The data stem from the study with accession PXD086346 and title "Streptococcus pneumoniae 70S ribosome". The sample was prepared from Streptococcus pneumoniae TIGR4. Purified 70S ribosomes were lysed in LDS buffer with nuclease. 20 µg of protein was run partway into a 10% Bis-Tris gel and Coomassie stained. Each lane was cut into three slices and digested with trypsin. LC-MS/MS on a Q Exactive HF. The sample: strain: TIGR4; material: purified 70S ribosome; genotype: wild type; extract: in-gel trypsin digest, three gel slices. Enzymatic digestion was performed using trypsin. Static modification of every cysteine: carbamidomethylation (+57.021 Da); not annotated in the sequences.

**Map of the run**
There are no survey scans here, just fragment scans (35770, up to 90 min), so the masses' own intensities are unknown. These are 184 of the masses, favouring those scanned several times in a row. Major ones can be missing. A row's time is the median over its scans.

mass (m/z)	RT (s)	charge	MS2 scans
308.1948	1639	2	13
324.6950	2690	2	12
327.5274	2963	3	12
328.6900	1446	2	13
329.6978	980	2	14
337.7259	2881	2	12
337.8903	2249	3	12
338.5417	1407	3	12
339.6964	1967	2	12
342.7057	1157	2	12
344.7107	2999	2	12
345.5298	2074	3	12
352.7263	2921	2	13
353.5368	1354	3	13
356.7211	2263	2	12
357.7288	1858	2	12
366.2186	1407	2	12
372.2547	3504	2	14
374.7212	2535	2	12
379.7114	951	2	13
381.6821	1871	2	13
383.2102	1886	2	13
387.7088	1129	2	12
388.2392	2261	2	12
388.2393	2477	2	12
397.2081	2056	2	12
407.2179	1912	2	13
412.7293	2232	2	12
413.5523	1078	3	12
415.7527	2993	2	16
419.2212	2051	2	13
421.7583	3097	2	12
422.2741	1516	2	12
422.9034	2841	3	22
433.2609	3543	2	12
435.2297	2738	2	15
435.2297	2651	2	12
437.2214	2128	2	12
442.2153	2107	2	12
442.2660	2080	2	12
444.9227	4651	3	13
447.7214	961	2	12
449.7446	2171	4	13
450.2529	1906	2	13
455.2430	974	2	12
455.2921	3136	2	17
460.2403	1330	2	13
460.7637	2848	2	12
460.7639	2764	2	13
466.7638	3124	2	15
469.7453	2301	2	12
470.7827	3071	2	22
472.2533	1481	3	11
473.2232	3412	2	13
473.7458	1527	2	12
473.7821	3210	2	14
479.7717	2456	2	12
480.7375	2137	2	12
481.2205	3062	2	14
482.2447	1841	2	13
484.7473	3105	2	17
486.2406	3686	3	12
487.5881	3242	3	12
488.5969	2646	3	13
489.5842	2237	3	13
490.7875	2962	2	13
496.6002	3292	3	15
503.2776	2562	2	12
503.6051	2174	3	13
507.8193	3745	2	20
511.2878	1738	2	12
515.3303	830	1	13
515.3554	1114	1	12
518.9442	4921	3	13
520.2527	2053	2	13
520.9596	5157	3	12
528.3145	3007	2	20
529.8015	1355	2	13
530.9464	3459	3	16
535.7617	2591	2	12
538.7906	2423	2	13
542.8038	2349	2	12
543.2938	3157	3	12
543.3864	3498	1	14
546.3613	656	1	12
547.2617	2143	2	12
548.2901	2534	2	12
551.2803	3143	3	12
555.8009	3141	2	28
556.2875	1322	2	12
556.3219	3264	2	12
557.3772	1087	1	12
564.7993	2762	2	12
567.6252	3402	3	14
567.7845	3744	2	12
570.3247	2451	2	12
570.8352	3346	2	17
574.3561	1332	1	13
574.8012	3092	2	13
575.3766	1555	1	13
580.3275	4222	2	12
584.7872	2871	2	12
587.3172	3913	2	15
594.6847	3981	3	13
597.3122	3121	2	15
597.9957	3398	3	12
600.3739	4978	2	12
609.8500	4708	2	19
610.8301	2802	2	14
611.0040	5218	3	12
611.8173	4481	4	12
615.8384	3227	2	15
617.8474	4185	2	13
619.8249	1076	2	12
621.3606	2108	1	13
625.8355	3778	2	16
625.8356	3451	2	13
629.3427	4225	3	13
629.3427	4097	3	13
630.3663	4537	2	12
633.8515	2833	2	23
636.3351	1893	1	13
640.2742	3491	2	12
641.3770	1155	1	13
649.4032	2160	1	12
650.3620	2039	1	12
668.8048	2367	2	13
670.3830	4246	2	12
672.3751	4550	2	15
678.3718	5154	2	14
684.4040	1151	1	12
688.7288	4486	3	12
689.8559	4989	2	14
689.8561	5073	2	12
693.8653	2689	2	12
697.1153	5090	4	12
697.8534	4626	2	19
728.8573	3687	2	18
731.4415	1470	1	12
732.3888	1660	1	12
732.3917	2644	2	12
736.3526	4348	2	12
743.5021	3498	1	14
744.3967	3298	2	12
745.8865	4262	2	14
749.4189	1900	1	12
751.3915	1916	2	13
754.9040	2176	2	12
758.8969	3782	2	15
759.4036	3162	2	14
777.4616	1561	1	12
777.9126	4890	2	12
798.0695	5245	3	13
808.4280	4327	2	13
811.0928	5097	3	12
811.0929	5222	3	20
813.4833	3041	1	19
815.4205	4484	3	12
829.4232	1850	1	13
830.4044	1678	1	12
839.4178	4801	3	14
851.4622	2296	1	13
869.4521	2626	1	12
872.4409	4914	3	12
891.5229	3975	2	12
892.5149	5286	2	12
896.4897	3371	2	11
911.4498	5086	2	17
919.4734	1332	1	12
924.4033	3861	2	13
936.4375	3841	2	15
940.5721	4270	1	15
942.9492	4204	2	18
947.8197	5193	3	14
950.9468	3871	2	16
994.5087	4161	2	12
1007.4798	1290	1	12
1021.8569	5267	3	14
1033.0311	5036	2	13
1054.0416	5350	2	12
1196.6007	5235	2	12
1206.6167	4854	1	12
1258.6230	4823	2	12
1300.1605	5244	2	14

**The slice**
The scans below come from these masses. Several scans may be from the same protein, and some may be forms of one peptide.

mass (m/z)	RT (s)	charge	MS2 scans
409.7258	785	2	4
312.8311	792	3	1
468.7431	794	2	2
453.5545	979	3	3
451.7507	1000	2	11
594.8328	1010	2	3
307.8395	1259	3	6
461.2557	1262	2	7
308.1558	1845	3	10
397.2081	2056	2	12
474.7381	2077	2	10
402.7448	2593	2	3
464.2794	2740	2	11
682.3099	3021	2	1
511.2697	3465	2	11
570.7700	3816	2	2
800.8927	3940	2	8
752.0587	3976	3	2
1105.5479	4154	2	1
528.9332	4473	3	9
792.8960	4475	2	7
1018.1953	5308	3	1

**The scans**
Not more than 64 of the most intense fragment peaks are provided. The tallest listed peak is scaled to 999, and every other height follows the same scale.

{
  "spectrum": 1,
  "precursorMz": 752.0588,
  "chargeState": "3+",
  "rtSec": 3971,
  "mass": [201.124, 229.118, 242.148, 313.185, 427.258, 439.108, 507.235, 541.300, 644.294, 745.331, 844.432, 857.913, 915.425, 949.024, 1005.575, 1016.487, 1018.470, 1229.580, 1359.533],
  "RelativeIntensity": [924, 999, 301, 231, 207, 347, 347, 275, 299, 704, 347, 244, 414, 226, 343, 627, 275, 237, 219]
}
Fragment annotation:
m/z 507.24: y4
m/z 644.29: y5 +H
m/z 1016.49: y9
m/z 229.12: b2 +DL
m/z 541.30: b5 +LQA
m/z 201.12: a2
m/z 242.15: internal LQ
m/z 313.19: internal LQA
Putative IDs:
1. DLLQAIGGKENVTAVTHCATR | 90%
Source protein: PTS system sucrose-specific EIIBCA component (SP_1884, A0A0H2URK8)

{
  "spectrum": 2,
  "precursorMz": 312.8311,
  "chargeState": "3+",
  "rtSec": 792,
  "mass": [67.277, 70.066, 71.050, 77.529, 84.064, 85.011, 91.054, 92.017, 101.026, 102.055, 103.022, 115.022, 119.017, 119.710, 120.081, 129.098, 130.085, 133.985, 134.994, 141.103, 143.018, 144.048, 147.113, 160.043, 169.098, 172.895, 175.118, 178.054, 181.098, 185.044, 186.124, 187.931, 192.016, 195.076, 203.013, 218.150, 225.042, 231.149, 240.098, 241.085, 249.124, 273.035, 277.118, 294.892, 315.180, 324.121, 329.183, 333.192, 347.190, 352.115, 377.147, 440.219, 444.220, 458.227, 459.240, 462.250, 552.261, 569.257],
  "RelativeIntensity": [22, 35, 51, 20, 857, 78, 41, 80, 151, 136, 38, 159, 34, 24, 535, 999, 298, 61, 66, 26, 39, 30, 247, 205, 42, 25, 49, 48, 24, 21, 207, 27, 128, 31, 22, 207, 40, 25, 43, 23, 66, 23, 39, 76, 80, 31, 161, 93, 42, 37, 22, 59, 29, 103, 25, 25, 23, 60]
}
Fragment annotation:
m/z 147.11: y1 +K
m/z 218.15: y2 +A
m/z 347.19: y3 +E
m/z 186.12: b2 +GK
m/z 333.19: b3 +F
m/z 130.09: y1-NH3
m/z 329.18: y3-H2O
m/z 458.23: y4-NH3
m/z 169.10: b2-NH3
m/z 315.18: b3-H2O
m/z 444.22: b4-H2O
m/z 102.06: imm. E
m/z 120.08: imm. F
Putative IDs:
1. GKFEQEAK | 98%
Source protein: PTS system sucrose-specific EIIBCA component (SP_1884, A0A0H2URK8)

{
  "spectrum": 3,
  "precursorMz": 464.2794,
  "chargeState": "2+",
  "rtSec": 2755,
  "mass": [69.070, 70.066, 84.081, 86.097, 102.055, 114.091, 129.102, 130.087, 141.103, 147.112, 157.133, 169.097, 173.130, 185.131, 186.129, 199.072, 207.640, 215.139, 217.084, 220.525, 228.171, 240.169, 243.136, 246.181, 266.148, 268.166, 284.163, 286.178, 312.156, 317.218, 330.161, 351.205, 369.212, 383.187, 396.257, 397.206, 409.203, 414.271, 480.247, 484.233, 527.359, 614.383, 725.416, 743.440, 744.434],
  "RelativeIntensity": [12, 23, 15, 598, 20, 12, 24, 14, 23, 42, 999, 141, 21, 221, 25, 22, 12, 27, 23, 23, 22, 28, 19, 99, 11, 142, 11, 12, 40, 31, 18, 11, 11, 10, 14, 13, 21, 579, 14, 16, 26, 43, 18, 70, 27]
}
Fragment annotation:
m/z 147.11: y1 +K
m/z 246.18: y2 +V
m/z 317.22: y3 +A
m/z 414.27: y4 +P
m/z 207.64: y4++
m/z 527.36: y5 +I
m/z 614.38: y6 +S
m/z 743.44: y7 +E
m/z 185.13: b2 +AI
m/z 129.10: y1-H2O
m/z 130.09: y1-NH3
m/z 228.17: y2-H2O
m/z 725.42: y7-H2O
m/z 383.19: b4-H2O
m/z 157.13: a2
m/z 286.18: a3
m/z 141.10: internal PA-CO
m/z 169.10: internal PA
m/z 199.07: internal ES-H2O
m/z 215.14: internal IE-CO
m/z 217.08: internal ES
m/z 243.14: internal IE
m/z 268.17: internal PAV
m/z 369.21: internal SIPA
m/z 70.07: imm. P
m/z 84.08: imm. K-NH3
m/z 86.10: imm. L/I
m/z 102.06: imm. E
Putative IDs:
1. AIESIPAVK | 99%
Source protein: PTS system sucrose-specific EIIBCA component (SP_1884, A0A0H2URK8)

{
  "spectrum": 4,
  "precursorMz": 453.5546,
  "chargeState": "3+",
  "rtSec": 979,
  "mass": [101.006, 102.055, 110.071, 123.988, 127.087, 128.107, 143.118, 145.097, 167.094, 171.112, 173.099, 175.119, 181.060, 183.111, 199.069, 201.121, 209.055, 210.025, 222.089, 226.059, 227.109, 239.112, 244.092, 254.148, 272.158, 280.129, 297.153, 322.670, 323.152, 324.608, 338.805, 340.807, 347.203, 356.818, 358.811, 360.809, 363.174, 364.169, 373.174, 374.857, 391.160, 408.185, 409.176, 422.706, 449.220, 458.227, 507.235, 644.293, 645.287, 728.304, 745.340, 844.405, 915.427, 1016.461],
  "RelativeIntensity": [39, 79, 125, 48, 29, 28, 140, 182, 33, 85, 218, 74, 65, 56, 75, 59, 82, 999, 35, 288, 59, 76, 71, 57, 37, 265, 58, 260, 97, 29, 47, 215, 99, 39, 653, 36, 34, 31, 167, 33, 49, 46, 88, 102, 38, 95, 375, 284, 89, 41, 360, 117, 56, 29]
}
Fragment annotation:
m/z 175.12: y1 +R
m/z 347.20: y3 +AT
m/z 507.24: y4 +C
m/z 644.29: y5 +H
m/z 745.34: y6 +T
m/z 373.17: y6++
m/z 844.41: y7 +V
m/z 422.71: y7++
m/z 458.23: y8++ +A
m/z 244.09: b2 +EN
m/z 728.30: y6-NH3
m/z 364.17: y6-H2O++
m/z 449.22: y8-H2O++
m/z 102.06: a1
m/z 254.15: internal VTA-H2O
m/z 272.16: internal VTA
m/z 110.07: imm. H
Putative IDs:
1. ENVTAVTHCATR | 99%
Source protein: PTS system sucrose-specific EIIBCA component (SP_1884, A0A0H2URK8)

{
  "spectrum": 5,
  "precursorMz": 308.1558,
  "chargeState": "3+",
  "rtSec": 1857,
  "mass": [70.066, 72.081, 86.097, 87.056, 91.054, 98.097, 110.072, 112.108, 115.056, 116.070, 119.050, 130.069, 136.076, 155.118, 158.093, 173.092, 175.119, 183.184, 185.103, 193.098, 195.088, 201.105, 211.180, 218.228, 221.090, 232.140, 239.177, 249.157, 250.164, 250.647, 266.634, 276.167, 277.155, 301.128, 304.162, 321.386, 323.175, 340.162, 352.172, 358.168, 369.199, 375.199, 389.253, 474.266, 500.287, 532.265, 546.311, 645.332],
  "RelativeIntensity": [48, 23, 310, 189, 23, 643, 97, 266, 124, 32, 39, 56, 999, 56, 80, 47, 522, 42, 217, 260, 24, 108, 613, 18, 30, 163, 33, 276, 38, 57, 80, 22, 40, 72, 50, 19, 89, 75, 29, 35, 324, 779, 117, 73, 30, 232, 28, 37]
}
Fragment annotation:
m/z 175.12: y1 +R
m/z 232.14: y2 +G
m/z 369.20: y3 +H
m/z 185.10: y3++
m/z 532.27: y4 +Y
m/z 266.63: y4++
m/z 323.18: y5++ +L
m/z 158.09: y1-NH3
m/z 352.17: y3-NH3
m/z 87.06: a2
m/z 193.10: internal GY-CO
m/z 195.09: internal HG
m/z 221.09: internal GY
m/z 249.16: internal YL-CO
m/z 277.16: internal YL
m/z 301.13: internal YH
m/z 86.10: imm. L/I
m/z 110.07: imm. H
m/z 136.08: imm. Y
Putative IDs:
1. GGYLYHGR | 99%
Source protein: Large ribosomal subunit protein uL18 (rplR, Q97SU6)

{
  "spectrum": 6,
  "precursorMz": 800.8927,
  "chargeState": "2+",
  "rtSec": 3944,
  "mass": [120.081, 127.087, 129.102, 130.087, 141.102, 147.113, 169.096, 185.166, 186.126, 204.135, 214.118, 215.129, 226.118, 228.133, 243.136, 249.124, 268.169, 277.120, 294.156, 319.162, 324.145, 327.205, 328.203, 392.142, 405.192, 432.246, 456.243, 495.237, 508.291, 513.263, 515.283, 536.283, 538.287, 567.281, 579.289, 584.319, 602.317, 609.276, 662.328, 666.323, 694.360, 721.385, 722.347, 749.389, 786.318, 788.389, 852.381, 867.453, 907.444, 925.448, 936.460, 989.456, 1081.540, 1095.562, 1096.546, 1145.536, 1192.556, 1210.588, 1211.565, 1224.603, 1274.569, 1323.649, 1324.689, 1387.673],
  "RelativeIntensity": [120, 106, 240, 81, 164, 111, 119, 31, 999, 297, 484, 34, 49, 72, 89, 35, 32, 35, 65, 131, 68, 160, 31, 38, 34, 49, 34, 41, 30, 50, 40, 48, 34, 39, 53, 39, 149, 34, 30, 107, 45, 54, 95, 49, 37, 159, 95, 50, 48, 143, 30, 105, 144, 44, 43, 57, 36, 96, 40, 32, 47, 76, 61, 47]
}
Fragment annotation:
m/z 147.11: y1 +K
m/z 204.14: y2 +G
m/z 319.16: y3 +D
m/z 432.25: y4 +L
m/z 579.29: y5 +M(ox)
m/z 666.32: y6 +S
m/z 852.38: y7 +W
m/z 989.46: y8 +H
m/z 495.24: y8++
m/z 1145.54: y10 +GV
m/z 1274.57: y11 +E
m/z 1387.67: y12 +L
m/z 214.12: b2 +NV
m/z 327.21: b3 +L
m/z 456.24: b4 +E
m/z 513.26: b5 +G
m/z 749.39: b7 +VH
m/z 129.10: y1-H2O
m/z 130.09: y1-NH3
m/z 515.28: y5-CH4SO
m/z 602.32: y6-CH4SO
m/z 925.45: y8-CH4SO
m/z 1081.54: y10-CH4SO
m/z 1210.59: y11-CH4SO
m/z 186.13: a2
m/z 243.14: internal LE
m/z 294.16: internal GVH
m/z 324.15: internal HW
Putative IDs:
1. NVLEGVHWSM(ox)LDGK | 99%
Source protein: PTS system sucrose-specific EIIBCA component (SP_1884, A0A0H2URK8)

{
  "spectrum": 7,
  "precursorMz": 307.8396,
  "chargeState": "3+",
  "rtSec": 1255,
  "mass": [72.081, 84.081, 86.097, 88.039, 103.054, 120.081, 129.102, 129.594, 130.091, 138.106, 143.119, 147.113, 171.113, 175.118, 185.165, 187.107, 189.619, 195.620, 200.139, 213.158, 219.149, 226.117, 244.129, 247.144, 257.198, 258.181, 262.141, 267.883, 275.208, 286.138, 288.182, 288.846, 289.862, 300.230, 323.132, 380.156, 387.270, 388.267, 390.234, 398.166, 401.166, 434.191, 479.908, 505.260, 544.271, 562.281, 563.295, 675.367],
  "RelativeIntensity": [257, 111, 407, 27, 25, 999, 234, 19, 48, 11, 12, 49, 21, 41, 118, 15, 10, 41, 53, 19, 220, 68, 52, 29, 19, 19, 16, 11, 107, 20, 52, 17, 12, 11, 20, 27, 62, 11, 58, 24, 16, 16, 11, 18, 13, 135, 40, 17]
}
Fragment annotation:
m/z 147.11: y1 +K
m/z 275.21: y2 +K
m/z 138.11: y2++
m/z 390.23: y3 +D
m/z 195.62: y3++
m/z 505.26: y4 +D
m/z 562.28: y5 +G
m/z 675.37: y6 +L
m/z 247.14: b2 +FV
m/z 129.10: y1-H2O
m/z 257.20: y2-H2O
m/z 258.18: y2-NH3
m/z 129.59: y2-NH3++
m/z 187.11: y3-NH3++
m/z 244.13: y4-H2O++
m/z 544.27: y5-H2O
m/z 219.15: a2
m/z 143.12: internal LG-CO
m/z 171.11: internal LG
m/z 185.17: internal VL-CO
m/z 213.16: internal VL
m/z 286.14: internal LGD
m/z 401.17: internal LGDD
m/z 72.08: imm. V
m/z 84.08: imm. K-NH3
m/z 86.10: imm. L/I
m/z 88.04: imm. D
m/z 120.08: imm. F
Putative IDs:
1. FVLGDDKK | 99%
Source protein: PTS system sucrose-specific EIIBCA component (SP_1884, A0A0H2URK8)

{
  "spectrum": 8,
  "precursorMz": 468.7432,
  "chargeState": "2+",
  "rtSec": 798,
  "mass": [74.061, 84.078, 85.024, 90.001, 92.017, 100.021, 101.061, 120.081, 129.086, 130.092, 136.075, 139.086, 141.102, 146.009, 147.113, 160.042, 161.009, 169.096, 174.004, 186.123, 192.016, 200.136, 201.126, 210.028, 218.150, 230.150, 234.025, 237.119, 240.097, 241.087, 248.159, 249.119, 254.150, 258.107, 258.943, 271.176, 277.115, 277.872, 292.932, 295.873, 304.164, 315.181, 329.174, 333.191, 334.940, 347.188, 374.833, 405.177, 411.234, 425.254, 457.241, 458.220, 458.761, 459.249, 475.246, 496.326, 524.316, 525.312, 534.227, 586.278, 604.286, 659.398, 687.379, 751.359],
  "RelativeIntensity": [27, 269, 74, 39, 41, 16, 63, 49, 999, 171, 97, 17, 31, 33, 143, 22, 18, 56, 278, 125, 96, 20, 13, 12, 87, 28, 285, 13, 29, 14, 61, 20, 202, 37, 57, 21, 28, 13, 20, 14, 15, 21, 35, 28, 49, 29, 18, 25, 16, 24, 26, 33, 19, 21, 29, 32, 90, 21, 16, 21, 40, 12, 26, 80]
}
The same neutral mass as scan 2, in a different charge state and at about the same time. Recurring here: scan 2's b2, b3, y1, y2 and y3.
Fragment annotation:
m/z 147.11: y1 +K
m/z 218.15: y2 +A
m/z 347.19: y3 +E
m/z 475.25: y4 +Q
m/z 604.29: y5 +E
m/z 751.36: y6 +F
m/z 186.12: b2 +GK
m/z 333.19: b3 +F
m/z 201.13: y2-NH3
m/z 457.24: y4-H2O
m/z 458.22: y4-NH3
m/z 586.28: y5-H2O
m/z 169.10: b2-NH3
m/z 315.18: b3-H2O
m/z 120.08: imm. F
Putative IDs:
1. GKFEQEAK | 99%
Source protein: PTS system sucrose-specific EIIBCA component (SP_1884, A0A0H2URK8)

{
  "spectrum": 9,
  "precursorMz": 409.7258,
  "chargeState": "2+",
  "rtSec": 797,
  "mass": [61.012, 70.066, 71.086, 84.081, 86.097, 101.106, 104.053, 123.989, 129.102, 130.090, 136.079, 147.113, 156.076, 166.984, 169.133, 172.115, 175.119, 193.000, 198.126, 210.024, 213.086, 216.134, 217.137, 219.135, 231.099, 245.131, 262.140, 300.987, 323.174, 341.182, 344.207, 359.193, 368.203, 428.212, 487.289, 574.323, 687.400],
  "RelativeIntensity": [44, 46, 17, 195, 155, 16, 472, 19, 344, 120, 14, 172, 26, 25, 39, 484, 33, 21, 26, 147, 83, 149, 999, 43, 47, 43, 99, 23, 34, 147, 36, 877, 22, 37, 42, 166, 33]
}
Fragment annotation:
m/z 147.11: y1 +K
m/z 262.14: y2 +D
m/z 359.19: y3 +P
m/z 487.29: y4 +K
m/z 574.32: y5 +S
m/z 687.40: y6 +I
m/z 344.21: y6++
m/z 245.13: b2 +MI
m/z 129.10: y1-H2O
m/z 341.18: y3-H2O
m/z 217.14: a2
m/z 198.13: internal SK-H2O
m/z 213.09: internal PD
m/z 216.13: internal SK
m/z 428.21: internal SKPD
m/z 70.07: imm. P
m/z 84.08: imm. K-NH3
m/z 86.10: imm. L/I
m/z 101.11: imm. K
m/z 104.05: imm. M
Putative IDs:
1. MISKPDK | 99%
Source protein: Large ribosomal subunit protein uL18 (rplR, Q97SU6)

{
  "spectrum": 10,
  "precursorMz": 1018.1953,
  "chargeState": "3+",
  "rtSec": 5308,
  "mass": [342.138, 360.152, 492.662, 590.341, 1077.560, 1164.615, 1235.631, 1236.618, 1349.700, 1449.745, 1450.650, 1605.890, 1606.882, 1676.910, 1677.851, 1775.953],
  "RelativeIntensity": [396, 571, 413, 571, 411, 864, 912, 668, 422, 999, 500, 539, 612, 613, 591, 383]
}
Fragment annotation:
m/z 590.34: y5
m/z 1077.56: y10
m/z 1164.62: y11 +S
m/z 1235.63: y12 +A
m/z 1449.75: y14 +TL
m/z 1605.89: y16 +GV
m/z 1676.91: y17 +A
m/z 1775.95: y18 +V
m/z 360.15: b4
m/z 342.14: b4-H2O
m/z 1606.88: y16 isotope
Putative IDs:
1. SNTGIYAQVIDDVAGVTLASASTLDKEVSK | 90%
Source protein: Large ribosomal subunit protein uL18 (rplR, Q97SU6)

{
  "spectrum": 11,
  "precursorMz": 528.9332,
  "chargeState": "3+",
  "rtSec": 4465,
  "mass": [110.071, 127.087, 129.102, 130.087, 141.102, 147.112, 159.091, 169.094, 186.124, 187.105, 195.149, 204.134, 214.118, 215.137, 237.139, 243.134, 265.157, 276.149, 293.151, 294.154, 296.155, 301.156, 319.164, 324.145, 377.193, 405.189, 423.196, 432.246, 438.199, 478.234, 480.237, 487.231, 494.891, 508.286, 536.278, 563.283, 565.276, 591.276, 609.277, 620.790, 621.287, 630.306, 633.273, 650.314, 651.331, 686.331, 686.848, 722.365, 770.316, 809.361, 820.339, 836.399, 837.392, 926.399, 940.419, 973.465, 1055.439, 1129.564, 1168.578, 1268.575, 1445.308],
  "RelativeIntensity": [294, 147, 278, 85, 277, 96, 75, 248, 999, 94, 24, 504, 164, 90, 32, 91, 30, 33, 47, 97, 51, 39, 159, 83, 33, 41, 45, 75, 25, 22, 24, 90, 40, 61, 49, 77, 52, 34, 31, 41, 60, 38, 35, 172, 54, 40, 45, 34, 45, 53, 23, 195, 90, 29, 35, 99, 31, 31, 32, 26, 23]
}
Compared with scan 6, the neutral mass is about 15.99 Da lighter. The peaks in common include that scan's b2, y1, y2, y3 and y4. Moved by the same mass, divided by the ion's charge: that scan's y5 to 563.28, y6 to 650.31, y7 to 836.40, y8 to 973.47, y8++ to 487.23.
Fragment annotation:
m/z 147.11: y1 +K
m/z 204.13: y2 +G
m/z 319.16: y3 +D
m/z 432.25: y4 +L
m/z 563.28: y5 +M
m/z 650.31: y6 +S
m/z 836.40: y7 +W
m/z 973.47: y8 +H
m/z 487.23: y8++
m/z 1129.56: y10 +GV
m/z 565.28: y10++
m/z 686.33: y12++ +LE
m/z 214.12: b2 +NV
m/z 129.10: y1-H2O
m/z 130.09: y1-NH3
m/z 187.11: y2-NH3
m/z 301.16: y3-H2O
m/z 478.23: y8-H2O++
m/z 620.79: y11-H2O++
m/z 621.29: y11-NH3++
m/z 186.12: a2
m/z 215.14: internal LE-CO
m/z 243.13: internal LE
m/z 294.15: internal GVH
m/z 324.15: internal HW
m/z 423.20: internal EGVH
m/z 480.24: internal GVHW
m/z 110.07: imm. H
m/z 159.09: imm. W
Putative IDs:
1. NVLEGVHWSMLDGK | 99%
Source protein: PTS system sucrose-specific EIIBCA component (SP_1884, A0A0H2URK8)

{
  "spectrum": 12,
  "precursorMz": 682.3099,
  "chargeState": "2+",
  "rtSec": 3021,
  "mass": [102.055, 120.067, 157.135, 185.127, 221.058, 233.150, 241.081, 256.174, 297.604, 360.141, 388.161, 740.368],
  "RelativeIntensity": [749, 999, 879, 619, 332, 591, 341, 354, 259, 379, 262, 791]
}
Fragment annotation:
m/z 120.07: y1 +T
m/z 233.15: y2 +L
m/z 185.13: b2 +AL
m/z 102.06: y1-H2O
m/z 157.14: a2
m/z 360.14: internal EET
Putative IDs:
1. ALAEEEETEELT | 90%
Source protein: Uncharacterized protein (SP_0157, A0A0H2UN26)

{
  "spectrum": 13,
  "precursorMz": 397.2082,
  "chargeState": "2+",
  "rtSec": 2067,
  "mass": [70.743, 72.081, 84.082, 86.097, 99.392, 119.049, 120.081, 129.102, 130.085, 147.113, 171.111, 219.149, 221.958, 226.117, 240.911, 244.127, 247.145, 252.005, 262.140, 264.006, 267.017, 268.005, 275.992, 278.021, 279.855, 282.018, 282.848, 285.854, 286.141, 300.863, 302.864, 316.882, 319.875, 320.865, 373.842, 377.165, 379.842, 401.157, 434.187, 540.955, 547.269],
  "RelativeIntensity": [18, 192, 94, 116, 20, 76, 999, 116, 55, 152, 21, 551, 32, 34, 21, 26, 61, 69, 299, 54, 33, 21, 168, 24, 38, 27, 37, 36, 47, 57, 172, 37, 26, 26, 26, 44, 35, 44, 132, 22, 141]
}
Against scan 7, the neutral mass is about 128.10 Da lighter. Shared peaks include scan 7's b2 and y1. Shifted by that mass: scan 7's y3 to 262.14 (y2 here), y4 to 377.17 (y3 here), y5 to 434.19 (y4 here), y6 to 547.27 (y5 here).
Fragment annotation:
m/z 147.11: y1 +K
m/z 262.14: y2 +D
m/z 377.17: y3 +D
m/z 434.19: y4 +G
m/z 547.27: y5 +L
m/z 247.15: b2 +FV
m/z 129.10: y1-H2O
m/z 130.09: y1-NH3
m/z 244.13: y2-H2O
m/z 219.15: a2
m/z 286.14: internal LGD
m/z 72.08: imm. V
m/z 84.08: imm. K-NH3
m/z 86.10: imm. L/I
m/z 120.08: imm. F
Putative IDs:
1. FVLGDDK | 99%
Source protein: PTS system sucrose-specific EIIBCA component (SP_1884, A0A0H2URK8)

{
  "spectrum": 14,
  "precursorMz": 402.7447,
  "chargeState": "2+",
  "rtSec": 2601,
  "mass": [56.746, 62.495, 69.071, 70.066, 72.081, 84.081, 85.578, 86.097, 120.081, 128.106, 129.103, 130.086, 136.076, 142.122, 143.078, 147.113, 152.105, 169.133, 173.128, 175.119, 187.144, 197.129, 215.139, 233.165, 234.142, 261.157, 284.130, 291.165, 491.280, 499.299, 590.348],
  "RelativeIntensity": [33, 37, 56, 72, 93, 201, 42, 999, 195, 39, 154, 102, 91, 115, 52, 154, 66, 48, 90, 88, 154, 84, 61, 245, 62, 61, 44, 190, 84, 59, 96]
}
Fragment annotation:
m/z 147.11: y1 +K
m/z 234.14: y2 +S
m/z 291.17: y3 +G
m/z 491.28: y5 +SI
m/z 590.35: y6 +V
m/z 215.14: b2 +LT
m/z 129.10: y1-H2O
m/z 130.09: y1-NH3
m/z 197.13: b2-H2O
m/z 187.14: a2
m/z 72.08: imm. V
m/z 84.08: imm. K-NH3
m/z 86.10: imm. L/I
Putative IDs:
1. LTVSIGSK | 99%
Source protein: Uncharacterized protein (SP_0157, A0A0H2UN26)

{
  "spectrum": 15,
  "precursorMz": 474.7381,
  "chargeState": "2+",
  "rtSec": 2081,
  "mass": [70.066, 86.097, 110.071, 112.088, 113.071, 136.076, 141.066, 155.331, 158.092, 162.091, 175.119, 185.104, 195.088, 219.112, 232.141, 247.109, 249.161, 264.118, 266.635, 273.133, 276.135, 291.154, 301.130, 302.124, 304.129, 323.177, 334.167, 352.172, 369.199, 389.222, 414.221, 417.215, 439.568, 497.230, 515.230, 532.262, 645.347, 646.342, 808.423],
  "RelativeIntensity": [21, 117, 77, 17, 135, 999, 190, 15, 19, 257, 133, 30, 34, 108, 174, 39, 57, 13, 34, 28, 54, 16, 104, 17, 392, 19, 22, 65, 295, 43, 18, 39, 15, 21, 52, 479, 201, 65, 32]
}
Against scan 5, this peptide measures about 26.02 Da heavier. The peaks in common include that scan's y1, y2, y3, y4, y4++ and y5++.
Fragment annotation:
m/z 175.12: y1 +R
m/z 232.14: y2 +G
m/z 369.20: y3 +H
m/z 532.26: y4 +Y
m/z 266.64: y4++
m/z 645.35: y5 +L
m/z 323.18: y5++
m/z 141.07: b2 +(+26)-GG
m/z 304.13: b3 +Y
m/z 417.22: b4 +L
m/z 158.09: y1-NH3
m/z 352.17: y3-NH3
m/z 113.07: a2
m/z 276.14: a3
m/z 195.09: internal HG
m/z 273.13: internal YH-CO
m/z 301.13: internal YH
m/z 86.10: imm. L/I
m/z 110.07: imm. H
m/z 112.09: imm. R-NH3
m/z 136.08: imm. Y
Putative IDs:
1. (+26)-GGYLYHGR | 90%
Source protein: Large ribosomal subunit protein uL18 (rplR, Q97SU6)

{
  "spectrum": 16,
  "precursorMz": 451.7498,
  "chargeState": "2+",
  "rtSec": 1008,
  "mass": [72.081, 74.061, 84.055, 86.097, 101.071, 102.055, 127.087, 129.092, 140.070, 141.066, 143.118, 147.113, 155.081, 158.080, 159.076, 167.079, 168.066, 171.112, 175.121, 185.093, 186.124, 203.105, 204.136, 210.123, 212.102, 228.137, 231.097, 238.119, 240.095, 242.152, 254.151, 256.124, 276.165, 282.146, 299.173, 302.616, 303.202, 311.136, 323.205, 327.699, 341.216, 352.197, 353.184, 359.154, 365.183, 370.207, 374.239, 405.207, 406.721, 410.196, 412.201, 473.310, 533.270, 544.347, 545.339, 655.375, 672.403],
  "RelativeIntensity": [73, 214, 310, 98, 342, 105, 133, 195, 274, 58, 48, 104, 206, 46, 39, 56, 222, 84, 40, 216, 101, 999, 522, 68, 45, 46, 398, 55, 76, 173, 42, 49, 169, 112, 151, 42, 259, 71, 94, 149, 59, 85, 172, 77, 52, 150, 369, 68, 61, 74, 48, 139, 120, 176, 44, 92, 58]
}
Fragment annotation:
m/z 147.11: y1 +K
m/z 204.14: y2 +G
m/z 303.20: y3 +V
m/z 374.24: y4 +A
m/z 473.31: y5 +V
m/z 544.35: y6 +A
m/z 672.40: y7 +Q
m/z 231.10: b2 +TE
m/z 359.15: b3 +Q
m/z 186.12: y2-H2O
m/z 655.38: y7-NH3
m/z 74.06: a1
m/z 203.11: a2
m/z 143.12: internal AV-CO
m/z 171.11: internal AV
m/z 242.15: internal AVA
m/z 299.17: internal QAV
m/z 341.22: internal AVAV
m/z 370.21: internal QAVA
m/z 72.08: imm. V
m/z 101.07: imm. Q
m/z 102.06: imm. E
Putative IDs:
1. TEQAVAVGK | 99%
Source protein: Large ribosomal subunit protein uL18 (rplR, Q97SU6)

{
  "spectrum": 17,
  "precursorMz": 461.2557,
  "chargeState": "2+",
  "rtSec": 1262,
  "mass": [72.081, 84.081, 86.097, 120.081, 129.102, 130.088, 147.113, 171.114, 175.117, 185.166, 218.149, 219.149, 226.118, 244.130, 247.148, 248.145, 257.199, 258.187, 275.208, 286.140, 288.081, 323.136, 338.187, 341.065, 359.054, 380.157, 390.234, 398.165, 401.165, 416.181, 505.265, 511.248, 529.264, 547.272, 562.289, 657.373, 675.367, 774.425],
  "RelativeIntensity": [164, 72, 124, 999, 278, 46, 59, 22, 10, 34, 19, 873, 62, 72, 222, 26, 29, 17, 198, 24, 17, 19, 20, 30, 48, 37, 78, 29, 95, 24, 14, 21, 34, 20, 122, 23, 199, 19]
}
Same neutral mass as scan 7, at another charge and at about the same time. Shared peaks include that scan's b2, y1, y2, y3, y4, y5 and y6.
Fragment annotation:
m/z 147.11: y1 +K
m/z 275.21: y2 +K
m/z 390.23: y3 +D
m/z 505.27: y4 +D
m/z 562.29: y5 +G
m/z 675.37: y6 +L
m/z 338.19: y6++
m/z 774.43: y7 +V
m/z 247.15: b2 +FV
m/z 129.10: y1-H2O
m/z 130.09: y1-NH3
m/z 257.20: y2-H2O
m/z 244.13: y4-H2O++
m/z 219.15: a2
m/z 171.11: internal LG
m/z 286.14: internal LGD
m/z 288.08: internal GDD
m/z 401.17: internal LGDD
m/z 416.18: internal GDDK
m/z 72.08: imm. V
m/z 84.08: imm. K-NH3
m/z 86.10: imm. L/I
m/z 120.08: imm. F
Putative IDs:
1. FVLGDDKK | 99%
Source protein: PTS system sucrose-specific EIIBCA component (SP_1884, A0A0H2URK8)

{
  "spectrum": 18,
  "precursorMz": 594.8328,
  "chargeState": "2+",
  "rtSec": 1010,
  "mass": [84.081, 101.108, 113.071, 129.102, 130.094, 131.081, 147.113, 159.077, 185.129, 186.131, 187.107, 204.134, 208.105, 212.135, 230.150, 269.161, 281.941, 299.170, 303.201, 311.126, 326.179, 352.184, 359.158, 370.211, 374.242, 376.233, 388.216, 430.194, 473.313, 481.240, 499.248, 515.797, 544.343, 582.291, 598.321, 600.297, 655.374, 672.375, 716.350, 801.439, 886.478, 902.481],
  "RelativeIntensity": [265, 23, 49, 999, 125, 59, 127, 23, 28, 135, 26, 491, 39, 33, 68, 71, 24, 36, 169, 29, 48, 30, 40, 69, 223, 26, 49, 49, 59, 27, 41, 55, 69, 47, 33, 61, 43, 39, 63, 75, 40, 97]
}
Relative to scan 16, this peptide measures about 286.17 Da heavier. The peaks in common include scan 16's y1, y2, y3, y4, y5 and y6.
Fragment annotation:
m/z 147.11: y1 +K
m/z 204.13: y2 +G
m/z 303.20: y3 +V
m/z 374.24: y4 +A
m/z 473.31: y5 +V
m/z 544.34: y6 +A
m/z 801.44: y8 +EQ
m/z 902.48: y9 +T
m/z 515.80: y10++ +K
m/z 159.08: b2 +GT
m/z 388.22: b4 +KT
m/z 716.35: b7 +EQA
m/z 886.48: b9 +VA
m/z 129.10: y1-H2O
m/z 187.11: y2-NH3
m/z 655.37: y7-NH3
m/z 269.16: b3-H2O
m/z 370.21: b4-H2O
m/z 499.25: b5-H2O
m/z 131.08: a2
m/z 230.15: internal TK
m/z 299.17: internal QAV
m/z 359.16: internal TEQ
m/z 430.19: internal TEQA
m/z 84.08: imm. K-NH3
m/z 101.11: imm. K
Putative IDs:
1. GTKTEQAVAVGK | 99%
Source protein: Large ribosomal subunit protein uL18 (rplR, Q97SU6)

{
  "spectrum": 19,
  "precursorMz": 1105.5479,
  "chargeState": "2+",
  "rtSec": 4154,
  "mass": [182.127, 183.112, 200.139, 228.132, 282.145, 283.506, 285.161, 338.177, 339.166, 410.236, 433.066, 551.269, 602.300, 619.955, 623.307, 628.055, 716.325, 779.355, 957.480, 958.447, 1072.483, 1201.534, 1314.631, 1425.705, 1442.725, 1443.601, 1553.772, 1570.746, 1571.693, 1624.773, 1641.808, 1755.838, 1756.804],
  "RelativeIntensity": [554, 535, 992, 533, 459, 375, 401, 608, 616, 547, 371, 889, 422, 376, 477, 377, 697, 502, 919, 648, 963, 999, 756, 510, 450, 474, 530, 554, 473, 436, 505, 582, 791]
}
Fragment annotation:
m/z 338.18: y2 +YR
m/z 602.30: y4 +YT
m/z 716.33: y5 +N
m/z 957.48: y7 +QL
m/z 1201.53: y9 +ED
m/z 1314.63: y10 +L
m/z 1570.75: y12 +QQ
m/z 1641.81: y13 +A
m/z 1755.84: y14 +N
m/z 228.13: b2 +QV
m/z 1624.77: y13-NH3
m/z 282.15: b3-NH3
m/z 339.17: b4-NH3
m/z 623.31: b7-NH3
m/z 200.14: a2
Putative IDs:
1. QVAGVNAQQLEDQLNYTYR | 99%
Source protein: Uncharacterized protein (SP_0157, A0A0H2UN26)

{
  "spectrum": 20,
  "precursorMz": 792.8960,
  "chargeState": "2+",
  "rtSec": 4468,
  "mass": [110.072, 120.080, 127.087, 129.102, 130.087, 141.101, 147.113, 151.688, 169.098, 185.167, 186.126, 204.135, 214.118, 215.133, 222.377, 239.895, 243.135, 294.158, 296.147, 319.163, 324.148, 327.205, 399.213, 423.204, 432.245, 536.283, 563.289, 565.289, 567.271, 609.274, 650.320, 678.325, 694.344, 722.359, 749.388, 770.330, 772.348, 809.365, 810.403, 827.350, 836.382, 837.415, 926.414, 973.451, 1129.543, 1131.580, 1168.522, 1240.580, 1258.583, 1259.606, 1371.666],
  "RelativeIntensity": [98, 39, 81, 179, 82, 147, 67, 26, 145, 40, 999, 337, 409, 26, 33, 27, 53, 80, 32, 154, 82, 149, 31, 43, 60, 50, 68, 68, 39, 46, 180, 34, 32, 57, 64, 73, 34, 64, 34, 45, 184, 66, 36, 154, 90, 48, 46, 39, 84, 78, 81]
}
The same neutral mass as scan 11, in a different charge state and at about the same time. Recurring here: that scan's y2, y3, y4, y5, y6, y7, y8 and y10.
Fragment annotation:
m/z 147.11: y1 +K
m/z 204.14: y2 +G
m/z 319.16: y3 +D
m/z 432.25: y4 +L
m/z 563.29: y5 +M
m/z 650.32: y6 +S
m/z 836.38: y7 +W
m/z 973.45: y8 +H
m/z 1129.54: y10 +GV
m/z 1258.58: y11 +E
m/z 1371.67: y12 +L
m/z 214.12: b2 +NV
m/z 327.21: b3 +L
m/z 749.39: b7
m/z 129.10: y1-H2O
m/z 130.09: y1-NH3
m/z 1240.58: y11-H2O
m/z 186.13: a2
m/z 243.14: internal LE
m/z 294.16: internal GVH
m/z 110.07: imm. H
Putative IDs:
1. NVLEGVHWSMLDGK | 99%
Source protein: PTS system sucrose-specific EIIBCA component (SP_1884, A0A0H2URK8)

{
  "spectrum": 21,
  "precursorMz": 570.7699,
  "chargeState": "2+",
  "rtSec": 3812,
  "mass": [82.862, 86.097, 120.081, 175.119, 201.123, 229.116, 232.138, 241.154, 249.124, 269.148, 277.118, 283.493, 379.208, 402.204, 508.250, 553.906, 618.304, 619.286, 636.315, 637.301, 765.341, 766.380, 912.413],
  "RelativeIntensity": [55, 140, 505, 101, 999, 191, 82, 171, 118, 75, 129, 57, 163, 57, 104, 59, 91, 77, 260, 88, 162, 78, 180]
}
Fragment annotation:
m/z 175.12: y1 +R
m/z 232.14: y2 +G
m/z 379.21: y3 +F
m/z 508.25: y4 +E
m/z 636.32: y5 +Q
m/z 765.34: y6 +E
m/z 912.41: y7 +F
m/z 229.12: b2 +DI
m/z 618.30: y5-H2O
m/z 619.29: y5-NH3
m/z 201.12: a2
m/z 249.12: internal FE-CO
m/z 277.12: internal FE
m/z 86.10: imm. L/I
m/z 120.08: imm. F
Putative IDs:
1. DIFEQEFGR | 99%
Source protein: Cell cycle protein GpsB (gpsB, Q97SI9)

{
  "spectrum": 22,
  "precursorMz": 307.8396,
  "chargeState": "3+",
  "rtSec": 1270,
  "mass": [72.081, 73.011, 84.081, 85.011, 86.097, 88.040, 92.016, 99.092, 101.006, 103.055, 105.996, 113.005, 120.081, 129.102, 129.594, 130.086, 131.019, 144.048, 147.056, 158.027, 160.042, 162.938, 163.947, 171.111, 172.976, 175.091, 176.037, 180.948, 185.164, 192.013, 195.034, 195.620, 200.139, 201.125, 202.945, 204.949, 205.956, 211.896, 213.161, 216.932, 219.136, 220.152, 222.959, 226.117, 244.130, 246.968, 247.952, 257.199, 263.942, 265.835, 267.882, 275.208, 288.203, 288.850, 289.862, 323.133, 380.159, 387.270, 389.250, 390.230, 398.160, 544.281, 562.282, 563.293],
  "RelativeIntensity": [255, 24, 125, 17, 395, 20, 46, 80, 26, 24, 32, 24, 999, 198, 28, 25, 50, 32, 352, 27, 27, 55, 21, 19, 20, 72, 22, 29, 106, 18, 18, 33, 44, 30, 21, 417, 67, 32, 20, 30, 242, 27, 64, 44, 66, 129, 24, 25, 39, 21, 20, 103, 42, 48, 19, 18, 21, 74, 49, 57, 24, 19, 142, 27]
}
The same precursor as scan 7 and at about the same time. Shared peaks include scan 7's y2, y3, y3++ and y5.
Fragment annotation:
m/z 275.21: y2 +KK
m/z 390.23: y3 +D
m/z 195.62: y3++
m/z 562.28: y5 +GD
m/z 129.10: y1-H2O
m/z 130.09: y1-NH3
m/z 257.20: y2-H2O
m/z 129.59: y2-NH3++
m/z 244.13: y4-H2O++
m/z 544.28: y5-H2O
m/z 171.11: internal LG
m/z 185.16: internal VL-CO
m/z 213.16: internal VL
m/z 72.08: imm. V
m/z 84.08: imm. K-NH3
m/z 86.10: imm. L/I
m/z 88.04: imm. D
m/z 120.08: imm. F
Putative IDs:
1. FVLGDDKK | 85%
Source protein: PTS system sucrose-specific EIIBCA component (SP_1884, A0A0H2URK8)

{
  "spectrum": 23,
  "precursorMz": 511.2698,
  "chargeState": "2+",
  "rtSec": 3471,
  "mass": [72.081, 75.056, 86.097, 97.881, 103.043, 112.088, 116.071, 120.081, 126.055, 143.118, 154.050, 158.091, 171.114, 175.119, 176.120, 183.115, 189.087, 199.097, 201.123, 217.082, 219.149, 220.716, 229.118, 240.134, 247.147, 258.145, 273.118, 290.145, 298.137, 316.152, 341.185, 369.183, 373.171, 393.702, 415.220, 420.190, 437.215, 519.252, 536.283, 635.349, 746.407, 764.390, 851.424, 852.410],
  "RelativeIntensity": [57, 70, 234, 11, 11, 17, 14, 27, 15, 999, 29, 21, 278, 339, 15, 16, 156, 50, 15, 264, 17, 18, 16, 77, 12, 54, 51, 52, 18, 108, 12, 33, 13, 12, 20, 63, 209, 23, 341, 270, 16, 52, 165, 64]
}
Fragment annotation:
m/z 175.12: y1 +R
m/z 290.15: y2 +D
m/z 437.22: y3 +F
m/z 536.28: y4 +V
m/z 635.35: y5 +V
m/z 764.39: y6 +E
m/z 851.42: y7 +S
m/z 171.11: b2 +GI
m/z 258.15: b3 +S
m/z 158.09: y1-NH3
m/z 273.12: y2-NH3
m/z 420.19: y3-NH3
m/z 519.25: y4-NH3
m/z 240.13: b3-H2O
m/z 369.18: b4-H2O
m/z 143.12: a2
m/z 183.12: internal IS-H2O
m/z 189.09: internal SE-CO
m/z 201.12: internal IS
m/z 217.08: internal SE
m/z 229.12: internal EV
m/z 298.14: internal SEV-H2O
m/z 316.15: internal SEV
m/z 415.22: internal SEVV
m/z 72.08: imm. V
m/z 86.10: imm. L/I
m/z 112.09: imm. R-NH3
m/z 120.08: imm. F
Putative IDs:
1. GISEVVFDR | 99%
Source protein: Large ribosomal subunit protein uL18 (rplR, Q97SU6)

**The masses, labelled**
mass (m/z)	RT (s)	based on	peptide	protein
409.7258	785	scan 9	MISKPDK	rplR
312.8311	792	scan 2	GKFEQEAK	PTS system sucrose-specific EIIBCA component (A0A0H2URK8)
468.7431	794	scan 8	GKFEQEAK	PTS system sucrose-specific EIIBCA component (A0A0H2URK8)
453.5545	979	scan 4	ENVTAVTHCATR	PTS system sucrose-specific EIIBCA component (A0A0H2URK8)
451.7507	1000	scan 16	TEQAVAVGK	rplR
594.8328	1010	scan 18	GTKTEQAVAVGK	rplR
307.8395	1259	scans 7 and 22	FVLGDDKK	PTS system sucrose-specific EIIBCA component (A0A0H2URK8)
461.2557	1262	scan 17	FVLGDDKK	PTS system sucrose-specific EIIBCA component (A0A0H2URK8)
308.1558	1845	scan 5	GGYLYHGR	rplR
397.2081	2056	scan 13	FVLGDDK	PTS system sucrose-specific EIIBCA component (A0A0H2URK8)
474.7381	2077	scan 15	(+26)-GGYLYHGR	rplR
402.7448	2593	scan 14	LTVSIGSK	Uncharacterized protein (A0A0H2UN26)
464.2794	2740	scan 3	AIESIPAVK	PTS system sucrose-specific EIIBCA component (A0A0H2URK8)
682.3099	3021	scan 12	ALAEEEETEELT	Uncharacterized protein (A0A0H2UN26)
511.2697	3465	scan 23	GISEVVFDR	rplR
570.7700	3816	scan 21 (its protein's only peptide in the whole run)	DIFEQEFGR	gpsB (rests on one peptide)
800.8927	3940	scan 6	NVLEGVHWSM(ox)LDGK	PTS system sucrose-specific EIIBCA component (A0A0H2URK8)
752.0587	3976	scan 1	DLLQAIGGKENVTAVTHCATR	PTS system sucrose-specific EIIBCA component (A0A0H2URK8)
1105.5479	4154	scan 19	QVAGVNAQQLEDQLNYTYR	Uncharacterized protein (A0A0H2UN26)
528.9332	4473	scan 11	NVLEGVHWSMLDGK	PTS system sucrose-specific EIIBCA component (A0A0H2URK8)
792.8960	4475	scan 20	NVLEGVHWSMLDGK	PTS system sucrose-specific EIIBCA component (A0A0H2URK8)
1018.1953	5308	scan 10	SNTGIYAQVIDDVAGVTLASASTLDKEVSK	rplR

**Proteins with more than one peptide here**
- Scans 1, 2, 3, 4, 6, 7, 8, 11, 13, 17, 20 and 22: 7 peptides of PTS system sucrose-specific EIIBCA component (SP_1884, A0A0H2URK8). These scans cover residues 2-30, 33-40, 45-53 and 131-144 of its 655 residues.
- Scans 5, 9, 10, 15, 16, 18 and 23: 6 peptides of Large ribosomal subunit protein uL18 (rplR, Q97SU6). These scans cover residues 1-7, 36-77 and 87-103 of its 118 residues.
- Scans 12, 14 and 19: 3 peptides of Uncharacterized protein (SP_0157, A0A0H2UN26). These scans cover residues 58-76, 148-155 and 182-193 of its 193 residues.